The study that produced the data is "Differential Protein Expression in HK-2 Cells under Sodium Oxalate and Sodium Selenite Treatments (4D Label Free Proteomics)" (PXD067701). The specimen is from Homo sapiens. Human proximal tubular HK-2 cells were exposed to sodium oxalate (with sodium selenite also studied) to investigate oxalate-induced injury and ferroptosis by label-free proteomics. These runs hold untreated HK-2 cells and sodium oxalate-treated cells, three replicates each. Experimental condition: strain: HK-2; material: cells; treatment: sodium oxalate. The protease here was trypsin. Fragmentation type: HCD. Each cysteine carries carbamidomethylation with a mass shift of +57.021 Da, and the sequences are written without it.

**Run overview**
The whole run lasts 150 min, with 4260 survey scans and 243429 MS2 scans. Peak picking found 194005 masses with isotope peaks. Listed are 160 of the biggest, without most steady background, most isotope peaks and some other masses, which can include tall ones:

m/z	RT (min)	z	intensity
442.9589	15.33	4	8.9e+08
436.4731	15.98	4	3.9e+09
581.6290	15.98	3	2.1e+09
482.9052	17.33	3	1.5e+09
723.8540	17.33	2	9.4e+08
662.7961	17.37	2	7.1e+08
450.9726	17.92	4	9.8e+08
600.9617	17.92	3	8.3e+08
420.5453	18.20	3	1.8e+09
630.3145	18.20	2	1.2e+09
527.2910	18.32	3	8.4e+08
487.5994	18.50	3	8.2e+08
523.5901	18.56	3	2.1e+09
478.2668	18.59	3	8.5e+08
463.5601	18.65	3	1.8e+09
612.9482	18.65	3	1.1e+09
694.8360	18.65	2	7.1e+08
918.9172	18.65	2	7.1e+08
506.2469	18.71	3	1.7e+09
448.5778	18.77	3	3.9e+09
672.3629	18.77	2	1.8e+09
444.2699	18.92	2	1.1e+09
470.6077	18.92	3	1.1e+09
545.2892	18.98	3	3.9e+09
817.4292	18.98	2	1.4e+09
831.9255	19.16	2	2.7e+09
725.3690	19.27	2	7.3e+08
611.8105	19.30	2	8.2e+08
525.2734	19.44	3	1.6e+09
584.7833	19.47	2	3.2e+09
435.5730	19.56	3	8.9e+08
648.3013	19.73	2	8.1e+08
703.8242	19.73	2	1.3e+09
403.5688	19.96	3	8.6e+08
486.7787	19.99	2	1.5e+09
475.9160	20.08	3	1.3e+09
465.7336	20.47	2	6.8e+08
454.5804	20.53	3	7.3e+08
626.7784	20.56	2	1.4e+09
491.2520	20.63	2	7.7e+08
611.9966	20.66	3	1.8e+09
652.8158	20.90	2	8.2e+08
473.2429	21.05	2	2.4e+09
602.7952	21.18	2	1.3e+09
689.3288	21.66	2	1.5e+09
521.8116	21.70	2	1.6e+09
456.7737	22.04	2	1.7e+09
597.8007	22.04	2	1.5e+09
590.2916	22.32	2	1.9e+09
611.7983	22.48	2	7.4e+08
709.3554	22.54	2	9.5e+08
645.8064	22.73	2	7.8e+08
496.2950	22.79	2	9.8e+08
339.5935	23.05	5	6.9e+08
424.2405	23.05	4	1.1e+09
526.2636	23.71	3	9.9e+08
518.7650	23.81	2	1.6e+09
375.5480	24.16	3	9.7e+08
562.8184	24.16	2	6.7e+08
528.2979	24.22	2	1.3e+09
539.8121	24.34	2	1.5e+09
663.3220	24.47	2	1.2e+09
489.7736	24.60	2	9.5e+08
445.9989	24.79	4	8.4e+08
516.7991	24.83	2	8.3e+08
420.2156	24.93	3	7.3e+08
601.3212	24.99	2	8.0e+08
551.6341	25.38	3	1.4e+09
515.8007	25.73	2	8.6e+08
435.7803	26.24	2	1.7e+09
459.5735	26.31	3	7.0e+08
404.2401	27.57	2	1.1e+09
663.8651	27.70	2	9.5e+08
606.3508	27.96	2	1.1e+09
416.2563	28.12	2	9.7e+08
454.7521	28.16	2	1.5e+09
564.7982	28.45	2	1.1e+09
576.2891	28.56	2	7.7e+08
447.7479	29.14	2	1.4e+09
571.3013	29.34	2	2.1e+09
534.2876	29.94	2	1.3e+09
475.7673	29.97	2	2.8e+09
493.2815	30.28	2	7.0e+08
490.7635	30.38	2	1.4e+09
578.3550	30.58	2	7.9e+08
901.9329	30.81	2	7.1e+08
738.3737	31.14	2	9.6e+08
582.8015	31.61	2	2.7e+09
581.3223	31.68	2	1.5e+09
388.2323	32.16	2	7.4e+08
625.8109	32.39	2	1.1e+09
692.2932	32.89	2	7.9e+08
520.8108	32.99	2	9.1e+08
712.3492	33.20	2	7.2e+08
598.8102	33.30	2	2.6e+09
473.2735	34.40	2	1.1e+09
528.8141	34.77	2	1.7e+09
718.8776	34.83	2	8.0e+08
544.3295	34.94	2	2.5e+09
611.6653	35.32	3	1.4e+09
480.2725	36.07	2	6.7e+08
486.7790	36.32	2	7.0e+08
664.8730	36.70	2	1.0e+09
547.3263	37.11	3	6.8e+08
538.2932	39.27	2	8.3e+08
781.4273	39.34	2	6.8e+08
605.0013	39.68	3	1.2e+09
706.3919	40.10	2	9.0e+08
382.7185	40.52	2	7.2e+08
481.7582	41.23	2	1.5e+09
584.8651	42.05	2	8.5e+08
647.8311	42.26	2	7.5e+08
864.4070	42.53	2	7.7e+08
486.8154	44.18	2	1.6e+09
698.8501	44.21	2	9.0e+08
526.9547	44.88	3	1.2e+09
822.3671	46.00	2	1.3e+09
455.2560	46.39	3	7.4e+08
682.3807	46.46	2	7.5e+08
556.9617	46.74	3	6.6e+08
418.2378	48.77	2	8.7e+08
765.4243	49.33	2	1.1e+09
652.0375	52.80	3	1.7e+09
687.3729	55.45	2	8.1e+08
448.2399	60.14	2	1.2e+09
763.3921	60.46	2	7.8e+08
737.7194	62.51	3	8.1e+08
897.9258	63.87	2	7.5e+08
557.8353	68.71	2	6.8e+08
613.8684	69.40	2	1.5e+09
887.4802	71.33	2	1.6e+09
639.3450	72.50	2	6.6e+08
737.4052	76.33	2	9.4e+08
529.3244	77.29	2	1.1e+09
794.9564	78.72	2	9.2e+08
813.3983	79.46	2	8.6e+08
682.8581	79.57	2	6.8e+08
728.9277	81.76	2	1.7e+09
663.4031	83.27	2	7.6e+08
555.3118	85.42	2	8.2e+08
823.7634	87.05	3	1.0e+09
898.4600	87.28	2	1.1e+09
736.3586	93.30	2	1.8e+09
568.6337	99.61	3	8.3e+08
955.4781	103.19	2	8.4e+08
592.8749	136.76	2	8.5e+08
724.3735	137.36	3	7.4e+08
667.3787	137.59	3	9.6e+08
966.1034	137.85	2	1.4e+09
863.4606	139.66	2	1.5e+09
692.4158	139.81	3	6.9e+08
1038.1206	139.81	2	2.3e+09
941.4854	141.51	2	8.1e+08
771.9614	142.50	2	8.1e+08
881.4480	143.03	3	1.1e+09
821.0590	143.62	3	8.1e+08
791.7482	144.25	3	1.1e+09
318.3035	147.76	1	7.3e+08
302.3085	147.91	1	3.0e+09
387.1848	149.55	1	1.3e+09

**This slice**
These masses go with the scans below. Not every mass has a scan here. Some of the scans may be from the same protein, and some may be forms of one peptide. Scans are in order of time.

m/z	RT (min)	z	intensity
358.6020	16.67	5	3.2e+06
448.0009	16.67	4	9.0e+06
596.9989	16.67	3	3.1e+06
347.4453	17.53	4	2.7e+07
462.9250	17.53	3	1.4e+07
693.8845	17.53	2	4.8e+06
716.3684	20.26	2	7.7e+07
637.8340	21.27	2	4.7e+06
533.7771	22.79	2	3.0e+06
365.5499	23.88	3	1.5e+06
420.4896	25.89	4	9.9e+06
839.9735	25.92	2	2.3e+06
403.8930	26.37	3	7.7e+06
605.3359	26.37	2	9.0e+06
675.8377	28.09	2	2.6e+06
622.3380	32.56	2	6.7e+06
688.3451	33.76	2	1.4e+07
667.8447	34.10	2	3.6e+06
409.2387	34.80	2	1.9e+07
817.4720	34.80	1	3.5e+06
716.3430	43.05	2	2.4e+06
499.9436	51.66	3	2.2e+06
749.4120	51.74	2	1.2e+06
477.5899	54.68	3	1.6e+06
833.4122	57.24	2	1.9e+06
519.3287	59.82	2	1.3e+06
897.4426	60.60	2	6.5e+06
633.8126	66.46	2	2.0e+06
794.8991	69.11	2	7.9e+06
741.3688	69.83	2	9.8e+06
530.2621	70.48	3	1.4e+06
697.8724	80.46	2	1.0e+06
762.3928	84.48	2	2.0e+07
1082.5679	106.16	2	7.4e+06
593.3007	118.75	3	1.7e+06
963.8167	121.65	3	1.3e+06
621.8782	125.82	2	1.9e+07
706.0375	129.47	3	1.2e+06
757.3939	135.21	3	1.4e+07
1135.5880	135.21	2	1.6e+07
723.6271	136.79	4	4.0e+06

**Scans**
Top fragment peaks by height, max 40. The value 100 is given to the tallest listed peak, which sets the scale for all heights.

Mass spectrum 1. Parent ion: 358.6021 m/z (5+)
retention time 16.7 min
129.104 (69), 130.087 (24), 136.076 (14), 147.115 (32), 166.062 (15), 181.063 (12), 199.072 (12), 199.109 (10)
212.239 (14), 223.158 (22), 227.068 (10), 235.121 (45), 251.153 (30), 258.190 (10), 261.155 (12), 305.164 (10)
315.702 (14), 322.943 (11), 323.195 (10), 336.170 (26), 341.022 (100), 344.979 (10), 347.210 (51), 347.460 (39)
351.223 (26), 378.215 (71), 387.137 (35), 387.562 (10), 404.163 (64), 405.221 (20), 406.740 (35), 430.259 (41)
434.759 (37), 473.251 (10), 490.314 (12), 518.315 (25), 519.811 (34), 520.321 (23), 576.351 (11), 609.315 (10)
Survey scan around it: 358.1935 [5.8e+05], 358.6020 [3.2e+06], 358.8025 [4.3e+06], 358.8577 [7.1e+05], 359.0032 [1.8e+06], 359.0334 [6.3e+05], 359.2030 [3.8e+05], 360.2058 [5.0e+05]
Fragment annotation:
- y1 +K, 147.115
- y6^2+, 378.215
- y7^2+ +L, 434.759
- y9^2+ +GL, 519.811
- y10^2+ +I, 576.351
- y11^3+ +H, 430.259
- b3 +KCD, 404.163
- y1-18, 129.104
- y1-17, 130.087
- b3-17, 387.137
- internal-PHIGL, 518.315
Plausible peptides:
  KCDPHIGLLHR[Dimethyl]GTEK (85%)

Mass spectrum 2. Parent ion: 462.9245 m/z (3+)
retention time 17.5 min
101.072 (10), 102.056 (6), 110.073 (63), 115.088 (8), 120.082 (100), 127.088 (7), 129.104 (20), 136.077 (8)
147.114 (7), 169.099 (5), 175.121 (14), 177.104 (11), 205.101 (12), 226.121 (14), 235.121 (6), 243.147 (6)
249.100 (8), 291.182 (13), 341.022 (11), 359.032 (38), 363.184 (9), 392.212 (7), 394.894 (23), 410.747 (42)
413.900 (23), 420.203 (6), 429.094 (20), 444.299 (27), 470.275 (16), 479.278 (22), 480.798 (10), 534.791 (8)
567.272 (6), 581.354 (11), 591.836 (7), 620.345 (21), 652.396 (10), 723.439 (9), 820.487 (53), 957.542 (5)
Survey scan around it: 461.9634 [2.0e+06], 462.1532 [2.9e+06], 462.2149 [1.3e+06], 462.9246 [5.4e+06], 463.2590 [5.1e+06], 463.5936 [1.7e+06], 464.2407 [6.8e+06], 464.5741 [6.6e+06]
Fragment annotation:
- y1 +R, 175.121
- y4 +GVL, 444.299
- y5 +H, 581.354
- y5^2+, 291.182
- y6 +A, 652.396
- y7 +A, 723.439
- y8 +P, 820.487
- y8^2+, 410.747
- y9 +H, 957.542
- y9^2+, 479.278
- y11^2+ +PQ, 591.836
- y11^3+, 394.894
- y12^2+ +G, 620.345
- y12^3+, 413.900
- b2 +FG, 205.101
- b5 +PQH, 567.272
- y10-17^2+, 534.791
- a2, 177.104
- internal-PA, 169.099
- internal-PQ, 226.121
- internal-HP, 235.121
- internal-PQH, 363.184
- internal-GPQH, 420.203
- immonium Q, 101.072
- immonium H, 110.073
- immonium F, 120.082
Plausible peptides:
  FGPQHPAAHGVLR (99%)

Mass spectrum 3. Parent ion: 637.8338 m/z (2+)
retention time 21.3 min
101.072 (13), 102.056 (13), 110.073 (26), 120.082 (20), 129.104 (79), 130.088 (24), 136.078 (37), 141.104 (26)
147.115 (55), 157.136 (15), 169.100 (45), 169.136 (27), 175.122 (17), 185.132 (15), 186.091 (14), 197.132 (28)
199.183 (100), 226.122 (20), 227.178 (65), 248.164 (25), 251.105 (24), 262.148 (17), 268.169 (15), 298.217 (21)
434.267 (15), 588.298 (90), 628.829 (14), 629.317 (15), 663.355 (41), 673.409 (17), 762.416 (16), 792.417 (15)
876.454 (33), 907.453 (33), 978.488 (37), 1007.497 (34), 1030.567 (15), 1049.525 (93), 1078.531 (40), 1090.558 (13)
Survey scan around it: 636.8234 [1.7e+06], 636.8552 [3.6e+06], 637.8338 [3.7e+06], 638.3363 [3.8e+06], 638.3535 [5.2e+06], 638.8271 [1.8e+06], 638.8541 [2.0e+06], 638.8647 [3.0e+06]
Fragment annotation:
- y1 +K, 147.115
- y2 +T, 248.164
- y4 +SV, 434.267
- y7 +VND, 762.416
- y8 +N, 876.454
- y9 +M, 1007.497
- y10 +A, 1078.531
- y11^2+ +P, 588.298
- b2 +VP, 197.132
- b3 +A, 268.169
- y1-18, 129.104
- y1-17, 130.088
- a2, 169.136
- precursor-18^2+, 628.829
- precursor-17^2+, 629.317
Plausible peptides:
  VPAMNVNDSVTK (99%)

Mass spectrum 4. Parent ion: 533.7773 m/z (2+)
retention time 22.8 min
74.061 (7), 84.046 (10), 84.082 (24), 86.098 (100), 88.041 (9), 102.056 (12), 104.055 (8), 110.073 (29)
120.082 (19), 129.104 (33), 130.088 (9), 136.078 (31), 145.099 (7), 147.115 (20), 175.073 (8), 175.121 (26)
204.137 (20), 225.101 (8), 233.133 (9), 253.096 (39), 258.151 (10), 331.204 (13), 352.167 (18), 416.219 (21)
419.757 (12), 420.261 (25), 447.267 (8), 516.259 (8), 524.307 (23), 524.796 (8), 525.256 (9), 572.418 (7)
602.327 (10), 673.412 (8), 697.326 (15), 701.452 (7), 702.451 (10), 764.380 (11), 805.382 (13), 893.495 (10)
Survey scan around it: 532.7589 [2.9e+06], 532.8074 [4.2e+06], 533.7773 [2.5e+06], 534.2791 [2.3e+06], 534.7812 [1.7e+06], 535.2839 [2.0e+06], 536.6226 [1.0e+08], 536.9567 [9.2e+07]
Fragment annotation:
- y1 +K, 147.115
- y2 +G, 204.137
- y4 +PD, 416.219
- b2 +DH, 253.096
- b3 +V, 352.167
- b4^2+ +I, 233.133
- y1-18, 129.104
- y1-17, 130.088
- a1, 88.041
- a2, 225.101
- immonium K-17, 84.082
- immonium L/I, 86.098
- immonium H, 110.073
Plausible peptides:
  DHVIWPDGK (98%)

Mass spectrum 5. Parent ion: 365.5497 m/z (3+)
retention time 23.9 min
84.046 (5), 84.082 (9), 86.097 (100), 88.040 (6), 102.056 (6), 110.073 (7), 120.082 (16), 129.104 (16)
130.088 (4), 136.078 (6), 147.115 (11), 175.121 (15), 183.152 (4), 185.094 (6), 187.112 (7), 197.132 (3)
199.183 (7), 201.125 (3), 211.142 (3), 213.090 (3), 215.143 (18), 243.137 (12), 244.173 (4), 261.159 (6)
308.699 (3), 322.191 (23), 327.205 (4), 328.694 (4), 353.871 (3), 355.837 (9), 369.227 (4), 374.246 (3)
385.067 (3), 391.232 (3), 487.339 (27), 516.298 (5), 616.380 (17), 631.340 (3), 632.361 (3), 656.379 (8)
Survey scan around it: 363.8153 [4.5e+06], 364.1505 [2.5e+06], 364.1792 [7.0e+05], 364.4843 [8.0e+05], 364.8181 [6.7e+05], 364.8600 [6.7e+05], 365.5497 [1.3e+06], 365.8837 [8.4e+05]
Fragment annotation: nothing assigned
Plausible peptides: no confident match

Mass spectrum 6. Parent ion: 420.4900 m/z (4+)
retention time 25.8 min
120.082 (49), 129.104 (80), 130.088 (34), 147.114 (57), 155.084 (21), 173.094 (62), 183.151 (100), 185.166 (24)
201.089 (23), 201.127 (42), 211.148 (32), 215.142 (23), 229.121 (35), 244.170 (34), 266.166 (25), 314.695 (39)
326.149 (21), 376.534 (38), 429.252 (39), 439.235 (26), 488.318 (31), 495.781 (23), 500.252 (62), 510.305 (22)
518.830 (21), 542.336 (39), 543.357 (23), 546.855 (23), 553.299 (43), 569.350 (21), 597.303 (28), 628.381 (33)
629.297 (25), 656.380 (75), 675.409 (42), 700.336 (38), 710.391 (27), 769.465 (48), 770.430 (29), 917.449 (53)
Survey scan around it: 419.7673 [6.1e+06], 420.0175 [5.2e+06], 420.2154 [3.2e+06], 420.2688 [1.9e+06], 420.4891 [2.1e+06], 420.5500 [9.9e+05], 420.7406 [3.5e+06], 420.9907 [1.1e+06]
Fragment annotation:
- y1 +K, 147.114
- y5, 569.350
- y6 +S, 656.380
- y7 +I, 769.465
- b2 +AE, 201.089
- b6, 700.336
- y1-18, 129.104
- y1-17, 130.088
- y2-17, 201.127
- a2, 173.094
- internal-STH, 326.149
- internal-ISTH, 439.235
- internal-LRDD, 500.252
Plausible peptides:
  AELRDDPIISTHLAK (90%)

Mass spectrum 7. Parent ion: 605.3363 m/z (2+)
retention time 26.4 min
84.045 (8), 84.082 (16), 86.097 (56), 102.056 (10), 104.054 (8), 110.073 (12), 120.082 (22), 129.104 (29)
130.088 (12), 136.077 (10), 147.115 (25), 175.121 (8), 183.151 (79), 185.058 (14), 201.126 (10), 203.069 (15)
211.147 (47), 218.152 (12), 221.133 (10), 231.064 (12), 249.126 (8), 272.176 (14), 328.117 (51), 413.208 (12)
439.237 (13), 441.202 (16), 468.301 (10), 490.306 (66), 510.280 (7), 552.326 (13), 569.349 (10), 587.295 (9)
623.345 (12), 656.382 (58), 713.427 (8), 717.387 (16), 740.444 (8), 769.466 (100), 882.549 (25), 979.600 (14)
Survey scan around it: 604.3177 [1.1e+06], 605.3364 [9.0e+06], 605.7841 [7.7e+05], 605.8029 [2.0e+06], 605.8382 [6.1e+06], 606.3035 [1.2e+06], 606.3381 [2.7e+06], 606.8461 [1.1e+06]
Relative to scan 6, this peptide measures about 469.27 Da lighter. Shared peaks include scan 6's y1, y5, y6 and y7. Shifted by that mass: scan 6's b6 to 231.064 (b2 here).
Fragment annotation:
- y1 +K, 147.115
- y2 +A, 218.152
- y4 +HL, 468.301
- y5 +T, 569.349
- y6 +S, 656.382
- y7 +I, 769.466
- y8 +I, 882.549
- y9 +P, 979.600
- y9^2+, 490.306
- b2 +DD, 231.064
- b3 +P, 328.117
- b4 +I, 441.202
- y1-18, 129.104
- y1-17, 130.088
- y2-17, 201.126
- y5-17, 552.326
- a2, 203.069
- a4, 413.208
- internal-PI-28, 183.151
- internal-PI, 211.147
- internal-ISTH, 439.237
- immonium K-17, 84.082
- immonium L/I, 86.097
- immonium H, 110.073
Plausible peptides:
  DDPIISTHLAK (99%)

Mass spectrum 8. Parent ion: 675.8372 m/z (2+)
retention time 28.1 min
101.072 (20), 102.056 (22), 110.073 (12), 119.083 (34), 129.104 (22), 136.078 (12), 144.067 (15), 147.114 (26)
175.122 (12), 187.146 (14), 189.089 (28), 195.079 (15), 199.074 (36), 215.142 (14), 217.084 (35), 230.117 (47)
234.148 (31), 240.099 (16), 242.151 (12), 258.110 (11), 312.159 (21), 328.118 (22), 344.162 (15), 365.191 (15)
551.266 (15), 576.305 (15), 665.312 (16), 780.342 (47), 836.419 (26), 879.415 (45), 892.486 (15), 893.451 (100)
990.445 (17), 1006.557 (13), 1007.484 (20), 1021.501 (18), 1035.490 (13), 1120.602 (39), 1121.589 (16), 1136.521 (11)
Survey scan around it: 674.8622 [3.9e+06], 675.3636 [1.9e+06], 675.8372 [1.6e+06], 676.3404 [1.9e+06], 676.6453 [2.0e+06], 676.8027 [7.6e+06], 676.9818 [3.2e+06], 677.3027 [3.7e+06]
Fragment annotation:
- y1 +R, 175.122
- y7, 836.419
- y9 +QG, 1021.501
- b2 +DT, 217.084
- b2-18, 199.074
- b3-18, 312.159
- a2, 189.089
- immonium Q, 101.072
- immonium Y, 136.078
Plausible peptides:
  DTLQGPMQAAYR (60%)

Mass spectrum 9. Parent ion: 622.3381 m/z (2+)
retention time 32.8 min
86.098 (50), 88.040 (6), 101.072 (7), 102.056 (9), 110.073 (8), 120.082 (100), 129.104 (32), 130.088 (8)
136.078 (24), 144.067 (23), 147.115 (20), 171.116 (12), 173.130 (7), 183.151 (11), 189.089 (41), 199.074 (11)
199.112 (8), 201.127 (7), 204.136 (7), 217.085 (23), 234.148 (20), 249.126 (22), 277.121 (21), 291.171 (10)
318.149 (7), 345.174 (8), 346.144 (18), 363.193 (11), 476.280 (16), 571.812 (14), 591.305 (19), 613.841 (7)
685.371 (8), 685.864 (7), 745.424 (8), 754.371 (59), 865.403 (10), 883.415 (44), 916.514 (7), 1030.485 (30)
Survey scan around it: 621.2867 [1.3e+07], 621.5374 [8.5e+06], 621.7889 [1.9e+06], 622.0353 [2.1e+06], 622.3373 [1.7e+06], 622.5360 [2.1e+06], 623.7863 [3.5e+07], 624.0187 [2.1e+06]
Fragment annotation:
- y1 +K, 147.115
- y2 +G, 204.136
- y3 +S, 291.171
- y9, 916.514
- y11^2+ +PE, 571.812
- b2 +TP, 199.112
- y1-18, 129.104
- y1-17, 130.088
- a2, 171.116
- immonium L/I, 86.098
- immonium D, 88.040
- immonium Q, 101.072
- immonium E, 102.056
Plausible peptides:
  TPEDVQALVSGK (85%)

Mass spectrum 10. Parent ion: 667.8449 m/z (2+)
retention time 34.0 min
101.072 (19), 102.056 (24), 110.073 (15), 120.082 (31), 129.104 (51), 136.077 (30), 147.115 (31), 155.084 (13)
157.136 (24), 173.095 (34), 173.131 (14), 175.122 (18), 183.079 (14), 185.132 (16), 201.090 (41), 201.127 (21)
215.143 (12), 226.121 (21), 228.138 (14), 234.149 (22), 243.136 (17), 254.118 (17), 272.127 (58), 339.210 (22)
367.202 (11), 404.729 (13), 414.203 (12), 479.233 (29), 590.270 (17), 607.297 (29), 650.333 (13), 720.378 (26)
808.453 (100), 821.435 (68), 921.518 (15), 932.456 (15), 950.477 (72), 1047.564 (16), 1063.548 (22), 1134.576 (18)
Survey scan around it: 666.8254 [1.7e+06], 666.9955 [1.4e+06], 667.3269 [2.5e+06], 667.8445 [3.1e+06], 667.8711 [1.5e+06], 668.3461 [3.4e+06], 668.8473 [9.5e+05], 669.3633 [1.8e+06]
Fragment annotation:
- y1 +K, 147.115
- y2 +S, 234.149
- y4 +NM, 479.233
- y5 +Q, 607.297
- y6 +I, 720.378
- y7 +T, 821.435
- y8 +E, 950.477
- y9 +L, 1063.548
- y10 +A, 1134.576
- b2 +EA, 201.090
- b3 +A, 272.127
- y1-18, 129.104
- y5-17, 590.270
- y8-18, 932.456
- b2-18, 183.079
- b3-18, 254.118
- b4-18, 367.202
- a1, 102.056
- a2, 173.095
- internal-AL-28, 157.136
- internal-AL, 185.132
- internal-TI, 215.143
- internal-LE, 243.136
- immonium Q, 101.072
Plausible peptides:
  EAALETIQNMSK (99%)

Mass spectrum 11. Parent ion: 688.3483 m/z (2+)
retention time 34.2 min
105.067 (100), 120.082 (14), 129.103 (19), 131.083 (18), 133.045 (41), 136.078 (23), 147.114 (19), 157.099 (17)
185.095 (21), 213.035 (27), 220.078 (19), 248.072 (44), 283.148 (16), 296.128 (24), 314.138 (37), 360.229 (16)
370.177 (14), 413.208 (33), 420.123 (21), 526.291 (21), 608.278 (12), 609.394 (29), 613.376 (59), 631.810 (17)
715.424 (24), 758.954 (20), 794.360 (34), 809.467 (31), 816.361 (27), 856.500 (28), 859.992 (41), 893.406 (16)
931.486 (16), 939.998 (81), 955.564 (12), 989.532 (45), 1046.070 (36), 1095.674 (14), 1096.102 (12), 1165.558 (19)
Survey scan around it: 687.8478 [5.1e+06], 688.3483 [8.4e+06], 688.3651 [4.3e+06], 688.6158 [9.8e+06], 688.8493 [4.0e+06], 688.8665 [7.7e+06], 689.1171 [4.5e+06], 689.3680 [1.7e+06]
Fragment annotation:
- y1 +K, 147.114
- y5, 608.278
- y6 +W, 794.360
- y7 +V, 893.406
- y1-18, 129.103
Plausible peptides:
  LPSNAVWMENSK (70%)

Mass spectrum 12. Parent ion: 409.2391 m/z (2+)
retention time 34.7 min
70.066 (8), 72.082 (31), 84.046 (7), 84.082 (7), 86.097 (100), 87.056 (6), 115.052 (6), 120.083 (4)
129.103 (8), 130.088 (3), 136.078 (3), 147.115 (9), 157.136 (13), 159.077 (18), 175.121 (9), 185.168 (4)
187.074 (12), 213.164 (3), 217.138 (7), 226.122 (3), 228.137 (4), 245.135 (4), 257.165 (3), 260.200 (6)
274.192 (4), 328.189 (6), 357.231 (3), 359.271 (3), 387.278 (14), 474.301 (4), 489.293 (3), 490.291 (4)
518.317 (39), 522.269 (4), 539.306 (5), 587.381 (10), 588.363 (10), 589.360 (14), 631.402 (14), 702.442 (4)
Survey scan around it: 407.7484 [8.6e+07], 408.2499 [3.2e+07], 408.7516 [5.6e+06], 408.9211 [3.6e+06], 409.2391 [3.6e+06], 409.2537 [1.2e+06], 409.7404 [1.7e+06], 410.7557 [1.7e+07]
Fragment annotation:
- y1 +R, 175.121
- y2 +V, 274.192
- y3 +I, 387.278
- y4 +M, 518.317
- y5 +I, 631.402
- y6 +A, 702.442
- b2 +DA, 187.074
- y2-17, 257.165
- a2, 159.077
- internal-IV-28, 185.168
- internal-IV, 213.164
- internal-IM-28, 217.138
- internal-IM, 245.135
- immonium V, 72.082
- immonium L/I, 86.097
Plausible peptides:
  DAIMIVR (99%)

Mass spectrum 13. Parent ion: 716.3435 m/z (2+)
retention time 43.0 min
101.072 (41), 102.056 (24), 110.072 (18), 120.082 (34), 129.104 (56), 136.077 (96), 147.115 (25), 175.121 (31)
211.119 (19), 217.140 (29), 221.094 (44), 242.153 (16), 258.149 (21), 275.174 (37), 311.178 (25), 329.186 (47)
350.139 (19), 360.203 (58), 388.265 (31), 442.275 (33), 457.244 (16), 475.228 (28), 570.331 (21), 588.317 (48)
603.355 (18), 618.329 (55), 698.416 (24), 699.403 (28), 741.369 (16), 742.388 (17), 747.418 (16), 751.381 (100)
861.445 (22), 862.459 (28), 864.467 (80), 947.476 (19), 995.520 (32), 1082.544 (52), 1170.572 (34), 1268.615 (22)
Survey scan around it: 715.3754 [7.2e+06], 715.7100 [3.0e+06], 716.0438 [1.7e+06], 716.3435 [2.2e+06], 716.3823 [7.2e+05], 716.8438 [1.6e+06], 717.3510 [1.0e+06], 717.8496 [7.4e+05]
Fragment annotation:
- y1 +R, 175.121
- y3 +GQ, 360.203
- y4 +D, 475.228
- y5 +L, 588.317
- y6 +Y, 751.381
- y7 +L, 864.467
- y9 +SM, 1082.544
- y11 +GE, 1268.615
- b2 +YG, 221.094
- b3 +E, 350.139
- immonium Q, 101.072
- immonium E, 102.056
- immonium Y, 136.077
Plausible peptides:
  YGESMLYLDGQR (99%)

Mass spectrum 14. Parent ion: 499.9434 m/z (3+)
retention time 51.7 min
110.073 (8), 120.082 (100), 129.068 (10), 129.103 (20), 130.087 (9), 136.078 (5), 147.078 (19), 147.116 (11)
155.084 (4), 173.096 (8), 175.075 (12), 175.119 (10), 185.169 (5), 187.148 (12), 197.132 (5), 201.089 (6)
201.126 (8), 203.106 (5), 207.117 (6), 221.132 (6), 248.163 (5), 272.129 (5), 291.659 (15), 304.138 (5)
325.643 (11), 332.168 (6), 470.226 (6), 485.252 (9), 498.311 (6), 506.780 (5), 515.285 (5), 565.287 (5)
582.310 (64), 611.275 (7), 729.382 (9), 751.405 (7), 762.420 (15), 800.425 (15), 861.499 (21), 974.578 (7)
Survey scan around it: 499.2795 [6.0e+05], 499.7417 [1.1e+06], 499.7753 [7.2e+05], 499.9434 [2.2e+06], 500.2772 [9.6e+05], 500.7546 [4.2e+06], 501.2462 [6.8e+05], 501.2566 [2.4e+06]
Fragment annotation:
- y1 +K, 147.116
- y2 +T, 248.163
- y4 +HL, 498.311
- y6 +TY, 762.420
- y7 +V, 861.499
- y8 +I, 974.578
- b2 +SS, 175.075
- y1-18, 129.103
- y1-17, 130.087
- b3-18, 304.138
- a2, 147.078
- internal-VT, 201.126
- internal-TT, 203.106
- immonium H, 110.073
- immonium F, 120.082
- immonium Y, 136.078
Plausible peptides:
  SSFTTIVTYHLTK (99%)

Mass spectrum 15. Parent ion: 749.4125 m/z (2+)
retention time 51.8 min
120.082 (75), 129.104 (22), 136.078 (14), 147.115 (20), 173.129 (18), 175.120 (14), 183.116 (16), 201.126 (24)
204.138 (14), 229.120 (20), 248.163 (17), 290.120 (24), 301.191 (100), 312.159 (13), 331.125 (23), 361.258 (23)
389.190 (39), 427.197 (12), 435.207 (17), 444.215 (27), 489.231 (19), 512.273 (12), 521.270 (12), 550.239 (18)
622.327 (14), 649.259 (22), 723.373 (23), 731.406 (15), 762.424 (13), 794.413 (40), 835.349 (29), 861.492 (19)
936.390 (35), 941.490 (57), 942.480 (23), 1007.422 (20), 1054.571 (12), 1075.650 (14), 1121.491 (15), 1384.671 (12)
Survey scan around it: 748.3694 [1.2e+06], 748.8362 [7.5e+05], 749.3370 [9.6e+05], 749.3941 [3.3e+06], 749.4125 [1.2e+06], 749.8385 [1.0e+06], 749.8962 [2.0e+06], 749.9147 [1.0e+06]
The same neutral mass as scan 14, at another charge and at about the same time. Shared peaks include that scan's y1, y2, y6 and y7.
Fragment annotation:
- y1 +K, 147.115
- y2 +T, 248.163
- y6, 762.424
- y7 +V, 861.492
- immonium F, 120.082
- immonium Y, 136.078
Plausible peptides:
  SSFTTIVTYHLTK (50%)

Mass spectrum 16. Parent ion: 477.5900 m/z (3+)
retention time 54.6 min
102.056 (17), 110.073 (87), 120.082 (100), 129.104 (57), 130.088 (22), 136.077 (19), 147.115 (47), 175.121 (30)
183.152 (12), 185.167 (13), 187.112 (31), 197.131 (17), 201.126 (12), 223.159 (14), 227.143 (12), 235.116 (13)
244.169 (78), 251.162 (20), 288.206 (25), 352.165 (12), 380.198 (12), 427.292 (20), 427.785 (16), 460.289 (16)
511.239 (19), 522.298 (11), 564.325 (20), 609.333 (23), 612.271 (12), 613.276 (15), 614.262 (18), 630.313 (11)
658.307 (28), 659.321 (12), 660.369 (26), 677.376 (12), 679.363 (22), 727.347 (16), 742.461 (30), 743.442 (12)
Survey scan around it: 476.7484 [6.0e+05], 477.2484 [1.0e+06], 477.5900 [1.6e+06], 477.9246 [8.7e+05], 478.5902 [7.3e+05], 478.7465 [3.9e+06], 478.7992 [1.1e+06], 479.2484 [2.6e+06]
Fragment annotation:
- y1 +K, 147.115
- y2 +P, 244.169
- y6, 660.369
- b3 +IHE, 380.198
- b4 +M, 511.239
- b5 +F, 658.307
- y1-18, 129.104
- y1-17, 130.088
- y2-17, 227.143
- a2, 223.159
- a5, 630.313
- internal-LS, 201.126
- immonium E, 102.056
- immonium H, 110.073
- immonium F, 120.082
Plausible peptides:
  IHEMFLSTLDPK (99%)

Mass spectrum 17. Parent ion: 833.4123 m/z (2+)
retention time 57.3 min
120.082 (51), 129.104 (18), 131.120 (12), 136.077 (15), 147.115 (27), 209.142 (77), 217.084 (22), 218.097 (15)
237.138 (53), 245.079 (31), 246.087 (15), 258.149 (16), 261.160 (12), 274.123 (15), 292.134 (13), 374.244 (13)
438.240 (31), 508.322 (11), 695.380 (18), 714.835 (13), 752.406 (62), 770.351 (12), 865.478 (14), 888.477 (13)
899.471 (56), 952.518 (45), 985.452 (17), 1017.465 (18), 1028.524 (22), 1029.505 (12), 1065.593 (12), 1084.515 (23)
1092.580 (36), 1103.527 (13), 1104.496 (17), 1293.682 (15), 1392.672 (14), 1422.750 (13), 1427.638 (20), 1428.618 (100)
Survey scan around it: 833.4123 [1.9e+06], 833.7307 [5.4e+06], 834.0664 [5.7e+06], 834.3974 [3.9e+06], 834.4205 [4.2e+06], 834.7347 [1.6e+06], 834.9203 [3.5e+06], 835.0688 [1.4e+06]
Fragment annotation:
- y1 +K, 147.115
- y2 +N, 261.160
- y3 +L, 374.244
- y8, 888.477
- y10 +GF, 1092.580
- y13 +DNA, 1392.672
- b2 +LC, 274.123
- y1-18, 129.104
- immonium F, 120.082
Plausible peptides:
  LCDNAGFDATNILNK (90%)

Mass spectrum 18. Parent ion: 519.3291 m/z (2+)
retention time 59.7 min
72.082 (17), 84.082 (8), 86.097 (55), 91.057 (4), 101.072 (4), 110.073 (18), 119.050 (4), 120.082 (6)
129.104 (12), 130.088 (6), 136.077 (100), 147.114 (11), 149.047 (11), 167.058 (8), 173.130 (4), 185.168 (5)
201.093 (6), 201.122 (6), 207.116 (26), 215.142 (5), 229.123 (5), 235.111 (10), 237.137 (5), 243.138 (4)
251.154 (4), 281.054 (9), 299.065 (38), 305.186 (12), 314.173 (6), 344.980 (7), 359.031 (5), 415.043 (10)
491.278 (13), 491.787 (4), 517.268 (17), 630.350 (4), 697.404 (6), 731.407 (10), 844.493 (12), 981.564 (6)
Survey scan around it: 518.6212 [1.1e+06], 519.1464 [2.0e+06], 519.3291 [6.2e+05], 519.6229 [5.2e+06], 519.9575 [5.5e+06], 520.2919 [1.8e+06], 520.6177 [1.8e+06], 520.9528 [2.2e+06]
Fragment annotation: nothing assigned
Plausible peptides: no peptide assigned

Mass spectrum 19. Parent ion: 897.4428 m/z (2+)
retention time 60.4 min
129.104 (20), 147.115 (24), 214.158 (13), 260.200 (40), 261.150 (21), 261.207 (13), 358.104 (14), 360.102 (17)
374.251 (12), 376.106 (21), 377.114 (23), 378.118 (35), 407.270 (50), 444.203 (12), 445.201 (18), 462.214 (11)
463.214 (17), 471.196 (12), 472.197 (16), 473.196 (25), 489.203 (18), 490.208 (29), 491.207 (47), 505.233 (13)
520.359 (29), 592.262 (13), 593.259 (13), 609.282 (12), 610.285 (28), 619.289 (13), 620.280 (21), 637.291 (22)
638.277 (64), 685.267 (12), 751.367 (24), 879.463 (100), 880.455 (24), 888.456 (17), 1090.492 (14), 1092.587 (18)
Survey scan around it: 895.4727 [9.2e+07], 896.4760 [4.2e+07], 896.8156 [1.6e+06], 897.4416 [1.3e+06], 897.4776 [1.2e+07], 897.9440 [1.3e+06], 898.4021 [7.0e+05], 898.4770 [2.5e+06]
Fragment annotation:
- y1 +K, 147.115
- y10, 1092.587
- y1-18, 129.104
- b6-17, 685.267
- a2, 214.158
Plausible peptides:
  QLCDNAGFDATNILNK (60%)

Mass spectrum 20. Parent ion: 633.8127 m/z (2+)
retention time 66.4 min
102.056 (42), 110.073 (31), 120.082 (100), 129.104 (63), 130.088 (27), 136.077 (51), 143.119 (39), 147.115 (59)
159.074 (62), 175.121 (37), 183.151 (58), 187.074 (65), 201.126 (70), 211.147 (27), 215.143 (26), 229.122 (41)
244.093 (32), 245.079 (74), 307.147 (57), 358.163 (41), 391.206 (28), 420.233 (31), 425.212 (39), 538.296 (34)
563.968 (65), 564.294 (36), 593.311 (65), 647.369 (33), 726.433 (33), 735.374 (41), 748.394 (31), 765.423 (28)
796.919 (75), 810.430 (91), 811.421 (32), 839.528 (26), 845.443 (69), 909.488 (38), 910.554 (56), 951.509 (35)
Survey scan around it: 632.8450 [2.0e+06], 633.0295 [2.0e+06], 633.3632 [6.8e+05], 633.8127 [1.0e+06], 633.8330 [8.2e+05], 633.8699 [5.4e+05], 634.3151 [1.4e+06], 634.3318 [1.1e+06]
Fragment annotation:
- y1 +K, 147.115
- y3 +YD, 425.212
- y4 +L, 538.296
- y6 +NI, 765.423
- y7 +W, 951.509
- b2 +DA, 187.074
- y1-18, 129.104
- y1-17, 130.088
- y6-17, 748.394
- immonium E, 102.056
- immonium Y, 136.077
Plausible peptides:
  DAEWNILYDK (99%)

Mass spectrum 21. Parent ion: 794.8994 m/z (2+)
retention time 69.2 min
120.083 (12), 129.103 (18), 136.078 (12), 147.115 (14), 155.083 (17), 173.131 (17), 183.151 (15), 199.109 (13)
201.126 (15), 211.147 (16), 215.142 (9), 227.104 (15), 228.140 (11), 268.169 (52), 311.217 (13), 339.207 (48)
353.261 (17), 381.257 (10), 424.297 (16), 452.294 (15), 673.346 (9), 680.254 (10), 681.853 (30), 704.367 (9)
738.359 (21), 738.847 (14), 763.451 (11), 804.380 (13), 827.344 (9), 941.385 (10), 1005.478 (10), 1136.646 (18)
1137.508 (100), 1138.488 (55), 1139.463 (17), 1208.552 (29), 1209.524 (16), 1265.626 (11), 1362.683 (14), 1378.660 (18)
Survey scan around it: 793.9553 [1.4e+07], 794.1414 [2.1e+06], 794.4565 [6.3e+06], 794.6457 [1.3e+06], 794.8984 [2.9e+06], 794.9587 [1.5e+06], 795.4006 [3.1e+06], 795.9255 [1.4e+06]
Fragment annotation:
- y1 +K, 147.115
- y5, 680.254
- y6 +F, 827.344
- y7 +N, 941.385
- y9 +PV, 1137.508
- y10 +A, 1208.552
- y12 +GL, 1378.660
- y13^2+ +P, 738.359
- b2 +LP, 211.147
- b3 +G, 268.169
- b4 +L, 381.257
- b5 +A, 452.294
- y1-18, 129.103
- a2, 183.151
- a4, 353.261
- a5, 424.297
- internal-PGLA, 339.207
- immonium F, 120.083
Plausible peptides:
  LPGLAPVNFCDEEK (99%)

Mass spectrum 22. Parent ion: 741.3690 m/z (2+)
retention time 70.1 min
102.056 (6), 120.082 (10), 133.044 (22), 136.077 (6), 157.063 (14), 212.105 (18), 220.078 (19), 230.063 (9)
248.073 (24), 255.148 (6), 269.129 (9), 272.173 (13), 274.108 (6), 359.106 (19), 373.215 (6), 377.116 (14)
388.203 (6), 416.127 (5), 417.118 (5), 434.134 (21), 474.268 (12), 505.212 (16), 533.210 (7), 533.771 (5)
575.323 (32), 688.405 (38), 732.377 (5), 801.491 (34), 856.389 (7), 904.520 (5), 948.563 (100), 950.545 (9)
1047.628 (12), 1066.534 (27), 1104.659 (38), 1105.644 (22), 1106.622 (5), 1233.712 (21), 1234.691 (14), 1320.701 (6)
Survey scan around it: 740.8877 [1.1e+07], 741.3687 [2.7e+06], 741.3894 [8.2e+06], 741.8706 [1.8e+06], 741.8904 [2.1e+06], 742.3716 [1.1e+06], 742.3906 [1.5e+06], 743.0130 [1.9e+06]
Fragment annotation:
- y7, 856.389
- y9 +PI, 1066.534
- y9^2+, 533.771
- b2 +NP, 212.105
- b3 +G, 269.129
- immonium F, 120.082
- immonium C(cam), 133.044
- immonium Y, 136.077
Plausible peptides:
  NPGFPIGCYITDK (65%)

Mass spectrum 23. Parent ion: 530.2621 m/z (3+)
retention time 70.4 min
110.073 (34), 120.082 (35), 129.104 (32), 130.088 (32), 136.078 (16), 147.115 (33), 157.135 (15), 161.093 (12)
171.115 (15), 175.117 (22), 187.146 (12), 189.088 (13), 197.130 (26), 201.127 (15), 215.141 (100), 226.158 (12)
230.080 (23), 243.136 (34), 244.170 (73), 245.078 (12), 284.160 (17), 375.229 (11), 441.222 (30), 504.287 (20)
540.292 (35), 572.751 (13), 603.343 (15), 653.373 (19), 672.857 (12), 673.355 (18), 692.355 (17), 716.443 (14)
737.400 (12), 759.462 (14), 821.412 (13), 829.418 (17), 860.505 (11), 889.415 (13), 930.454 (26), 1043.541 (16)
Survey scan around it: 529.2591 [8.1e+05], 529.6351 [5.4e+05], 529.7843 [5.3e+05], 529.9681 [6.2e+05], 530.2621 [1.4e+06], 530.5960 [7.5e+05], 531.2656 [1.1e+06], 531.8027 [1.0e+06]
Fragment annotation:
- y1 +K, 147.115
- y7, 889.415
- y1-18, 129.104
- y1-17, 130.088
- b8-18, 930.454
- immonium H, 110.073
- immonium F, 120.082
Plausible peptides:
  TTNVFHFTFMSEK (50%)

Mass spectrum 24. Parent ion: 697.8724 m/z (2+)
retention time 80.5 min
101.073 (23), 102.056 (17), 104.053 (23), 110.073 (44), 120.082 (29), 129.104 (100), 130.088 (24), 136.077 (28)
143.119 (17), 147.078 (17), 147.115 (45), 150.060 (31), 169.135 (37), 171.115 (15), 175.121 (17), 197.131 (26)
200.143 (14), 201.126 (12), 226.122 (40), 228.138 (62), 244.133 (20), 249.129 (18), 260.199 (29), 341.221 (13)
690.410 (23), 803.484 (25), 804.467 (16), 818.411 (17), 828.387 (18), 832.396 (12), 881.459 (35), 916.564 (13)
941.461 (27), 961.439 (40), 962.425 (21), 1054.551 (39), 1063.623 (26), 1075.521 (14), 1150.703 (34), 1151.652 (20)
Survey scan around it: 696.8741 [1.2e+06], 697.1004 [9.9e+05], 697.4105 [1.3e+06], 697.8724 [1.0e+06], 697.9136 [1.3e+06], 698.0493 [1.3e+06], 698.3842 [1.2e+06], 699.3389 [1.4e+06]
Fragment annotation:
- y1 +K, 147.115
- y6, 828.387
- y7 +L, 941.461
- y8 +L, 1054.551
- y1-18, 129.104
- y1-17, 130.088
- immonium M, 104.053
- immonium Y, 136.077
Plausible peptides:
  GSPVLLNCLMYK (80%)

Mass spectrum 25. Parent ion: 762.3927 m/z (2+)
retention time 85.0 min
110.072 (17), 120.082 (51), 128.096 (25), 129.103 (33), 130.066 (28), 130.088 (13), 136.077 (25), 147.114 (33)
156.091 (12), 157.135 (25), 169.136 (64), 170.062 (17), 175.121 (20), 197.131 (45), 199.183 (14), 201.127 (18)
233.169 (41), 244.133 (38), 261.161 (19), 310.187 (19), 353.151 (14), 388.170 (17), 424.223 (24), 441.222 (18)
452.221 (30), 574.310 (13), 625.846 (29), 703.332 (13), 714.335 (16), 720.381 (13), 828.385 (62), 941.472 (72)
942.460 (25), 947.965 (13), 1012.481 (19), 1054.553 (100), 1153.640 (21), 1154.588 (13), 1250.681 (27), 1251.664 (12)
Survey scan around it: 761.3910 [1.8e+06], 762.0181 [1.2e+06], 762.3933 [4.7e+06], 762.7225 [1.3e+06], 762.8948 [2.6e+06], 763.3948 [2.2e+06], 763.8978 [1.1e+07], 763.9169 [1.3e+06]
Fragment annotation:
- y1 +K, 147.114
- y3 +MY, 441.222
- y5 +CL, 714.335
- y6 +N, 828.385
- y7 +L, 941.472
- y8 +L, 1054.553
- y9 +V, 1153.640
- y10 +P, 1250.681
- y10^2+, 625.846
- y1-18, 129.103
- y1-17, 130.088
- b4-18, 353.151
- b5-18, 452.221
- internal-LNC, 388.170
- immonium Y, 136.077
Plausible peptides:
  EGSPVLLNCLMYK (99%)

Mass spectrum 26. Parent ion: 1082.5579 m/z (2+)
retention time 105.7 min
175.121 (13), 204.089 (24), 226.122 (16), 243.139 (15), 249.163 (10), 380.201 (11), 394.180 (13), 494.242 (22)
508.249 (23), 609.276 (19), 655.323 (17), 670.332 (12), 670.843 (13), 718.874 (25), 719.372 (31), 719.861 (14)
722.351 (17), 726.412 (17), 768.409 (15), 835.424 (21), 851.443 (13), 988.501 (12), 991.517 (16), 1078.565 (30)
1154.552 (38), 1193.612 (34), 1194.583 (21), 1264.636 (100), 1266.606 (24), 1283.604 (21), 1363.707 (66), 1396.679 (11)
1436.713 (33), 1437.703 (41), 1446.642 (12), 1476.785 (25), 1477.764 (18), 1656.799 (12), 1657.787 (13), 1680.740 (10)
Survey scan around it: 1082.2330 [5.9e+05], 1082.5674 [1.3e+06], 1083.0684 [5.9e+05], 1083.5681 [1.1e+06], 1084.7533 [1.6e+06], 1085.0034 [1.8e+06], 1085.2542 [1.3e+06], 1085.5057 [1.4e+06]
Fragment annotation:
- y1 +R, 175.121
- y9, 1154.552
- y10 +E, 1283.604
- y11 +L, 1396.679
- y13 +FL, 1656.799
- b2 +[Acetyl]-SL, 243.139
- b4 +HQ, 508.249
- b5 +F, 655.323
- b6 +L, 768.409
Plausible peptides:
  [Acetyl]-SLHQFLLEPITCHAWNR (90%)
Likely interfering peptide: LYEGPQLVADSGVIIDTSMR [z=2] - y4 494.242, y6 722.351, y10 1078.565, y14 1476.785

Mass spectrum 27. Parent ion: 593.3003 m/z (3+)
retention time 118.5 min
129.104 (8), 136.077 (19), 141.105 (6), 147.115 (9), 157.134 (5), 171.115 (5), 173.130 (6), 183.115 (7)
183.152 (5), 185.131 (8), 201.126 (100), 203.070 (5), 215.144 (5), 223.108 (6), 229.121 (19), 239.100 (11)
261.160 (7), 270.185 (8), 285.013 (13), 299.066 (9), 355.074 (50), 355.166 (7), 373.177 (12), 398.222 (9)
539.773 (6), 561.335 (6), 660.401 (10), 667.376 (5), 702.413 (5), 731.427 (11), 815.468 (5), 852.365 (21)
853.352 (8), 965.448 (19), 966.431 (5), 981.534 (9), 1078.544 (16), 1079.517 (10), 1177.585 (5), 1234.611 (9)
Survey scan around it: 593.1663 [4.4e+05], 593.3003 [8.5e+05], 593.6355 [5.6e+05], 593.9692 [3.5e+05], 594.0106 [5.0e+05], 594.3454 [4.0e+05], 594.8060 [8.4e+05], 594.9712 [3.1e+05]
Fragment annotation:
- y1 +K, 147.115
- y2 +N, 261.160
- y3 +H, 398.222
- y6 +CYM, 852.365
- y7 +I, 965.448
- y8 +L, 1078.544
- y8^2+, 539.773
- y9 +V, 1177.585
- y10 +G, 1234.611
- b2 +DL, 229.121
- y1-18, 129.104
- a2, 201.126
- internal-LG, 171.115
- internal-DS, 203.070
- internal-LGV, 270.185
- internal-DSLG, 373.177
- immonium Y, 136.077
Plausible peptides:
  DLDSLGVLICYMHNK (99%)

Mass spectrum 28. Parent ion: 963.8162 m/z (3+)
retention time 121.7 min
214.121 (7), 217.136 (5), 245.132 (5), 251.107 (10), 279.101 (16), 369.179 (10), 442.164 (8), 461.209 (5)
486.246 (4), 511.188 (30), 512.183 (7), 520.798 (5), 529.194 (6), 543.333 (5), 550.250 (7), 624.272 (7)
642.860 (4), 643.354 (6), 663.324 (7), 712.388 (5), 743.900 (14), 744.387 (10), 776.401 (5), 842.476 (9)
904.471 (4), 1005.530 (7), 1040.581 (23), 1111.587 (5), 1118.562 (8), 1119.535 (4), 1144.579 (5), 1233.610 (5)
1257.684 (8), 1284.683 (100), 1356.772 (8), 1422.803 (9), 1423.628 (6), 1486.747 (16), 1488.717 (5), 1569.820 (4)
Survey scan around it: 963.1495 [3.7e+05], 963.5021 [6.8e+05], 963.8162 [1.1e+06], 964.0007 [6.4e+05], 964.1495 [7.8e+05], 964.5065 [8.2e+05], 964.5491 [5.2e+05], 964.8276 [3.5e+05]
Fragment annotation: nothing assigned
Plausible peptides: unidentified

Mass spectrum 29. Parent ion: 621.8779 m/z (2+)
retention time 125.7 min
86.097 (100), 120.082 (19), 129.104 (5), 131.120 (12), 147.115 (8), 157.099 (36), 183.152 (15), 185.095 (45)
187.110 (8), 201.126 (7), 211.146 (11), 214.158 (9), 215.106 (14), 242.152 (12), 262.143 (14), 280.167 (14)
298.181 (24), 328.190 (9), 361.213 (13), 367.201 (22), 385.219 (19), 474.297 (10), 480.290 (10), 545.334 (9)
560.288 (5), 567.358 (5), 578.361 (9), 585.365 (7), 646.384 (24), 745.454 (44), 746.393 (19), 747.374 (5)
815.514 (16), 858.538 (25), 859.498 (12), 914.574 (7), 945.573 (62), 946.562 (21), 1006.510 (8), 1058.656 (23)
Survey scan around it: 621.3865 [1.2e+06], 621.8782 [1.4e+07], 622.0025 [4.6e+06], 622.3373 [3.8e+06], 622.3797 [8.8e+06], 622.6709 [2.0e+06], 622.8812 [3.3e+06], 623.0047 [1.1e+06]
Fragment annotation:
- y1 +K, 147.115
- y2 +D, 262.143
- y3 +V, 361.213
- y4 +L, 474.297
- y5 +A, 545.334
- y6 +T, 646.384
- y7 +V, 745.454
- y8 +I, 858.538
- y9 +S, 945.573
- y10 +L, 1058.656
- y11^2+ +P, 578.361
- b2 +SP, 185.095
- b3 +L, 298.181
- b4 +S, 385.219
- y1-18, 129.104
- b3-18, 280.167
- b4-18, 367.201
- b5-18, 480.290
- a2, 157.099
- internal-PL-28, 183.152
- internal-VD-28, 187.110
- internal-LS, 201.126
- internal-PL, 211.146
- internal-VD, 215.106
- internal-LVD, 328.190
- immonium L/I, 86.097
Plausible peptides:
  SPLSIVTALVDK (99%)

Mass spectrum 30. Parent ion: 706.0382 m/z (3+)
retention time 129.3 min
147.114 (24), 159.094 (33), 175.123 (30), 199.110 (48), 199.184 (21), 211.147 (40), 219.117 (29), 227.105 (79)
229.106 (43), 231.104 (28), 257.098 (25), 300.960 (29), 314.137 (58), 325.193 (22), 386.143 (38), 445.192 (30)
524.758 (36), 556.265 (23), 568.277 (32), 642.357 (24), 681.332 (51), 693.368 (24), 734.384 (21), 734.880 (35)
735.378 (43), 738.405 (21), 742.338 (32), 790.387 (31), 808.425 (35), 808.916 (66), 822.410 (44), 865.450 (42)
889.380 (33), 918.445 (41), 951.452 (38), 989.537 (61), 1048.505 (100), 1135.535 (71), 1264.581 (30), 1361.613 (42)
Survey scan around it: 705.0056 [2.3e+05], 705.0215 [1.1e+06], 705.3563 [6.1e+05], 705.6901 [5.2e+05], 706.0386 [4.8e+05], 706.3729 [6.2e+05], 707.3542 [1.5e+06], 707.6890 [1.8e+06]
Fragment annotation:
- y1 +R, 175.123
- y5, 693.368
- y6 +E, 822.410
- y7 +E, 951.452
- y8 +P, 1048.505
- y8^2+, 524.758
- y9 +S, 1135.535
- y9^2+, 568.277
- y10 +E, 1264.581
- y11 +P, 1361.613
- y11^2+, 681.332
- b2 +AF, 219.117
- b6, 642.357
- internal-PES, 314.137
- internal-NPL, 325.193
Plausible peptides:
  AFVNPLIPESPEEEELFR (99%)

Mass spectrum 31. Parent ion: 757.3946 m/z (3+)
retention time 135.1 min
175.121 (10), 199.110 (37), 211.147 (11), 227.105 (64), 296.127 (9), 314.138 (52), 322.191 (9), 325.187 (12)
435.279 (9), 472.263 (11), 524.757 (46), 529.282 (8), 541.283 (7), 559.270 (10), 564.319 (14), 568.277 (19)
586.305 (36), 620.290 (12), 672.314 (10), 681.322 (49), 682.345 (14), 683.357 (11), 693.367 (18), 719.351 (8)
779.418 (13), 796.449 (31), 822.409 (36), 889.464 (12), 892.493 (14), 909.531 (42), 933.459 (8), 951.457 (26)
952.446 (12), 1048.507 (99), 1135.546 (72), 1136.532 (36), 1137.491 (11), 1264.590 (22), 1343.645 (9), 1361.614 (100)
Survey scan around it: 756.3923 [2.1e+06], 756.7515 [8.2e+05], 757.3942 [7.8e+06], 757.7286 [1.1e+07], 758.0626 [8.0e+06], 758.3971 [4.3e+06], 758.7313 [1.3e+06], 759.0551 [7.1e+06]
Relative to scan 30, this peptide measures about 154.07 Da heavier. The peaks in common include scan 30's y6, y7, y8, y8^2+, y9, y9^2+, y10 and y11^2+.
Fragment annotation:
- y1 +R, 175.121
- y2 +F, 322.191
- y3 +L, 435.279
- y4 +E, 564.319
- y5 +E, 693.367
- y6 +E, 822.409
- y7 +E, 951.457
- y8 +P, 1048.507
- y8^2+, 524.757
- y9 +S, 1135.546
- y9^2+, 568.277
- y10 +E, 1264.590
- y11^2+ +P, 681.322
- b5, 472.263
- b6 +N, 586.305
- b7 +P, 683.357
- b8 +L, 796.449
- b9 +I, 909.531
- y7-18, 933.459
- y9-18^2+, 559.270
- y11-18, 1343.645
- y11-18^2+, 672.314
- b8-17, 779.418
- b9-17, 892.493
- internal-PE-28, 199.110
- internal-PL, 211.147
- internal-PE, 227.105
- internal-PES-18, 296.127
- internal-PES, 314.138
- internal-PAFVN, 529.282
Plausible peptides:
  GPAFVNPLIPESPEEEELFR (99%)

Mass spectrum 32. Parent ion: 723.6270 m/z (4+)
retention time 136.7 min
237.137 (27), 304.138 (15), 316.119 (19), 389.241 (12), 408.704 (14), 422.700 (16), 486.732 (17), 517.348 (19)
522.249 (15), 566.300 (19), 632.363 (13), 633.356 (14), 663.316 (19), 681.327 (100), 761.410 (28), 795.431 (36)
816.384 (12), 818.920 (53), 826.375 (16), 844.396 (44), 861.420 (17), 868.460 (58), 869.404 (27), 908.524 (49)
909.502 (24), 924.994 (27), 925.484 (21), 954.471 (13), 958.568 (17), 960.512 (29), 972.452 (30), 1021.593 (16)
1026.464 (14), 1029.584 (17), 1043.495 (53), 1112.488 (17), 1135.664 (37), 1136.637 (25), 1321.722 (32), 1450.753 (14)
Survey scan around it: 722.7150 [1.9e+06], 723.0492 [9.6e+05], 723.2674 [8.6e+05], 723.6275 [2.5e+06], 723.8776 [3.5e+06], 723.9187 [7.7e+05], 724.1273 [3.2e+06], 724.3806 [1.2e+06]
Fragment annotation:
- y3 +LEK, 389.241
- y4 +K, 517.348
- y5 +D, 632.363
- y6 +Y, 795.431
- y7 +L, 908.524
- y8 +I, 1021.593
- y9 +N, 1135.664
- y10 +W, 1321.722
- y11 +E, 1450.753
- y12^2+ +A, 761.410
- y13^2+ +D, 818.920
- y14^2+ +V, 868.460
- y15^2+ +I, 924.994
- y16^2+ +A, 960.512
- b2 +VH, 237.137
- b5 +TVE, 566.300
- b6 +D, 681.327
- b7 +Y, 844.396
- b7^2+, 422.700
- b8 +Q, 972.452
- b8^2+, 486.732
- b9 +A, 1043.495
- b9^2+, 522.249
- b6-18, 663.316
- b7-18, 826.375
- b9-17, 1026.464
- internal-DAE, 316.119
Plausible peptides:
  VHTVEDYQAIVDAEWNILYDKLEK (99%)

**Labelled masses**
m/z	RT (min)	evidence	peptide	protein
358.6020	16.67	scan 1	KCDPHIGLLHR[Dimethyl]GTEK	NDUFS2
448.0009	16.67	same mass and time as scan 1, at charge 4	KCDPHIGLLHR[Dimethyl]GTEK	NDUFS2
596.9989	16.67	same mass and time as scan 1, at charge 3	KCDPHIGLLHR[Dimethyl]GTEK	NDUFS2
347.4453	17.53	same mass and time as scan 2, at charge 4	FGPQHPAAHGVLR	NDUFS2
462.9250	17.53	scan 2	FGPQHPAAHGVLR	NDUFS2
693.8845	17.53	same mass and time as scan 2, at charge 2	FGPQHPAAHGVLR	NDUFS2
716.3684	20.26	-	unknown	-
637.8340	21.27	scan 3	VPAMNVNDSVTK	AHCYL1 (or a close relative)
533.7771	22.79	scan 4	DHVIWPDGK	AHCYL1 (or a close relative)
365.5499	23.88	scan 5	unknown	-
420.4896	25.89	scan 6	AELRDDPIISTHLAK	PSMD11
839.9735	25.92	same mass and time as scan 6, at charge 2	AELRDDPIISTHLAK	PSMD11
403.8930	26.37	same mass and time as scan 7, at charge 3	DDPIISTHLAK	PSMD11
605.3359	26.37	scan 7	DDPIISTHLAK	PSMD11
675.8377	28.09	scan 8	DTLQGPMQAAYR (uncertain)	EDC4, if the peptide is right
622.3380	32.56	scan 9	TPEDVQALVSGK	PSMD11
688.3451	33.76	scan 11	LPSNAVWMENSK (uncertain)	ACOT9, if the peptide is right
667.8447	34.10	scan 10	EAALETIQNMSK	PSMD11
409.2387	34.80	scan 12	DAIMIVR	CCT7
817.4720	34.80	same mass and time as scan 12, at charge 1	DAIMIVR	CCT7
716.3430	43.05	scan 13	YGESMLYLDGQR	ACOT9
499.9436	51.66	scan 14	SSFTTIVTYHLTK	STT3A
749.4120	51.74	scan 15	SSFTTIVTYHLTK (uncertain)	STT3A, if the peptide is right
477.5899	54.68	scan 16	IHEMFLSTLDPK	ACOT9
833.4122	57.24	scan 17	LCDNAGFDATNILNK	CCT7
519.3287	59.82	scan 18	unknown	-
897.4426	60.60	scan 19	QLCDNAGFDATNILNK (uncertain)	CCT7, if the peptide is right
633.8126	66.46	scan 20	DAEWNILYDK	CCT7
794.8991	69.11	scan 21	LPGLAPVNFCDEEK	TM9SF2
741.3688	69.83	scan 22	NPGFPIGCYITDK (uncertain)	TM9SF2, if the peptide is right
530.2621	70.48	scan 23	TTNVFHFTFMSEK (uncertain)	ACOT9, if the peptide is right
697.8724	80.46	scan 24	GSPVLLNCLMYK (uncertain)	STT3A, if the peptide is right
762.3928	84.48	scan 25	EGSPVLLNCLMYK	STT3A
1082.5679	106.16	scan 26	[Acetyl]-SLHQFLLEPITCHAWNR	ARPC1A
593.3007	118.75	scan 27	DLDSLGVLICYMHNK	ACOT9
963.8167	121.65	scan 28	unknown	-
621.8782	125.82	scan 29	SPLSIVTALVDK	ACOT9
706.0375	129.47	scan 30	AFVNPLIPESPEEEELFR	ACOT9
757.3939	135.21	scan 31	GPAFVNPLIPESPEEEELFR	ACOT9
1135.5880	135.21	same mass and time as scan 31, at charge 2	GPAFVNPLIPESPEEEELFR	ACOT9
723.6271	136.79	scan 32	VHTVEDYQAIVDAEWNILYDKLEK	CCT7

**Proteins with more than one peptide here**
- Scans 1 and 2: 2 peptides of NADH dehydrogenase [ubiquinone] iron-sulfur protein 2, mitochondrial (NDUFS2, O75306). These scans cover residues 84-96 and 108-122 of its 463 residues.
- Scans 3 and 4: 2 peptides of S-adenosylhomocysteine hydrolase-like protein 1 (AHCYL1, O43865). These scans cover residues 273-284 and 424-432 of its 530 residues. Each could also come from a close relative.
- Scans 6, 7, 9 and 10: 4 peptides of 26S proteasome non-ATPase regulatory subunit 11 (PSMD11, O00231). These scans cover residues 263-274, 311-325 and 398-409 of its 422 residues.
- Scans 12, 17, 20 and 32: 4 peptides of T-complex protein 1 subunit eta (CCT7, Q99832). These scans cover residues 257-280, 391-397 and 449-463 of its 543 residues. Scan 19 may belong here too.
- Scans 13, 16, 27, 29, 30 and 31: 6 peptides of Acyl-coenzyme A thioesterase 9, mitochondrial (ACOT9, Q9Y305). These scans cover residues 119-133, 140-151, 212-231, 261-272 and 409-420 of its 439 residues. Scans 11 and 23 may belong here too.
- Scans 14 and 25: 2 peptides of Dolichyl-diphosphooligosaccharide--protein glycosyltransferase subunit STT3A (STT3A, P46977). These scans cover residues 124-136 and 629-641 of its 705 residues. Scans 15 and 24 may belong here too.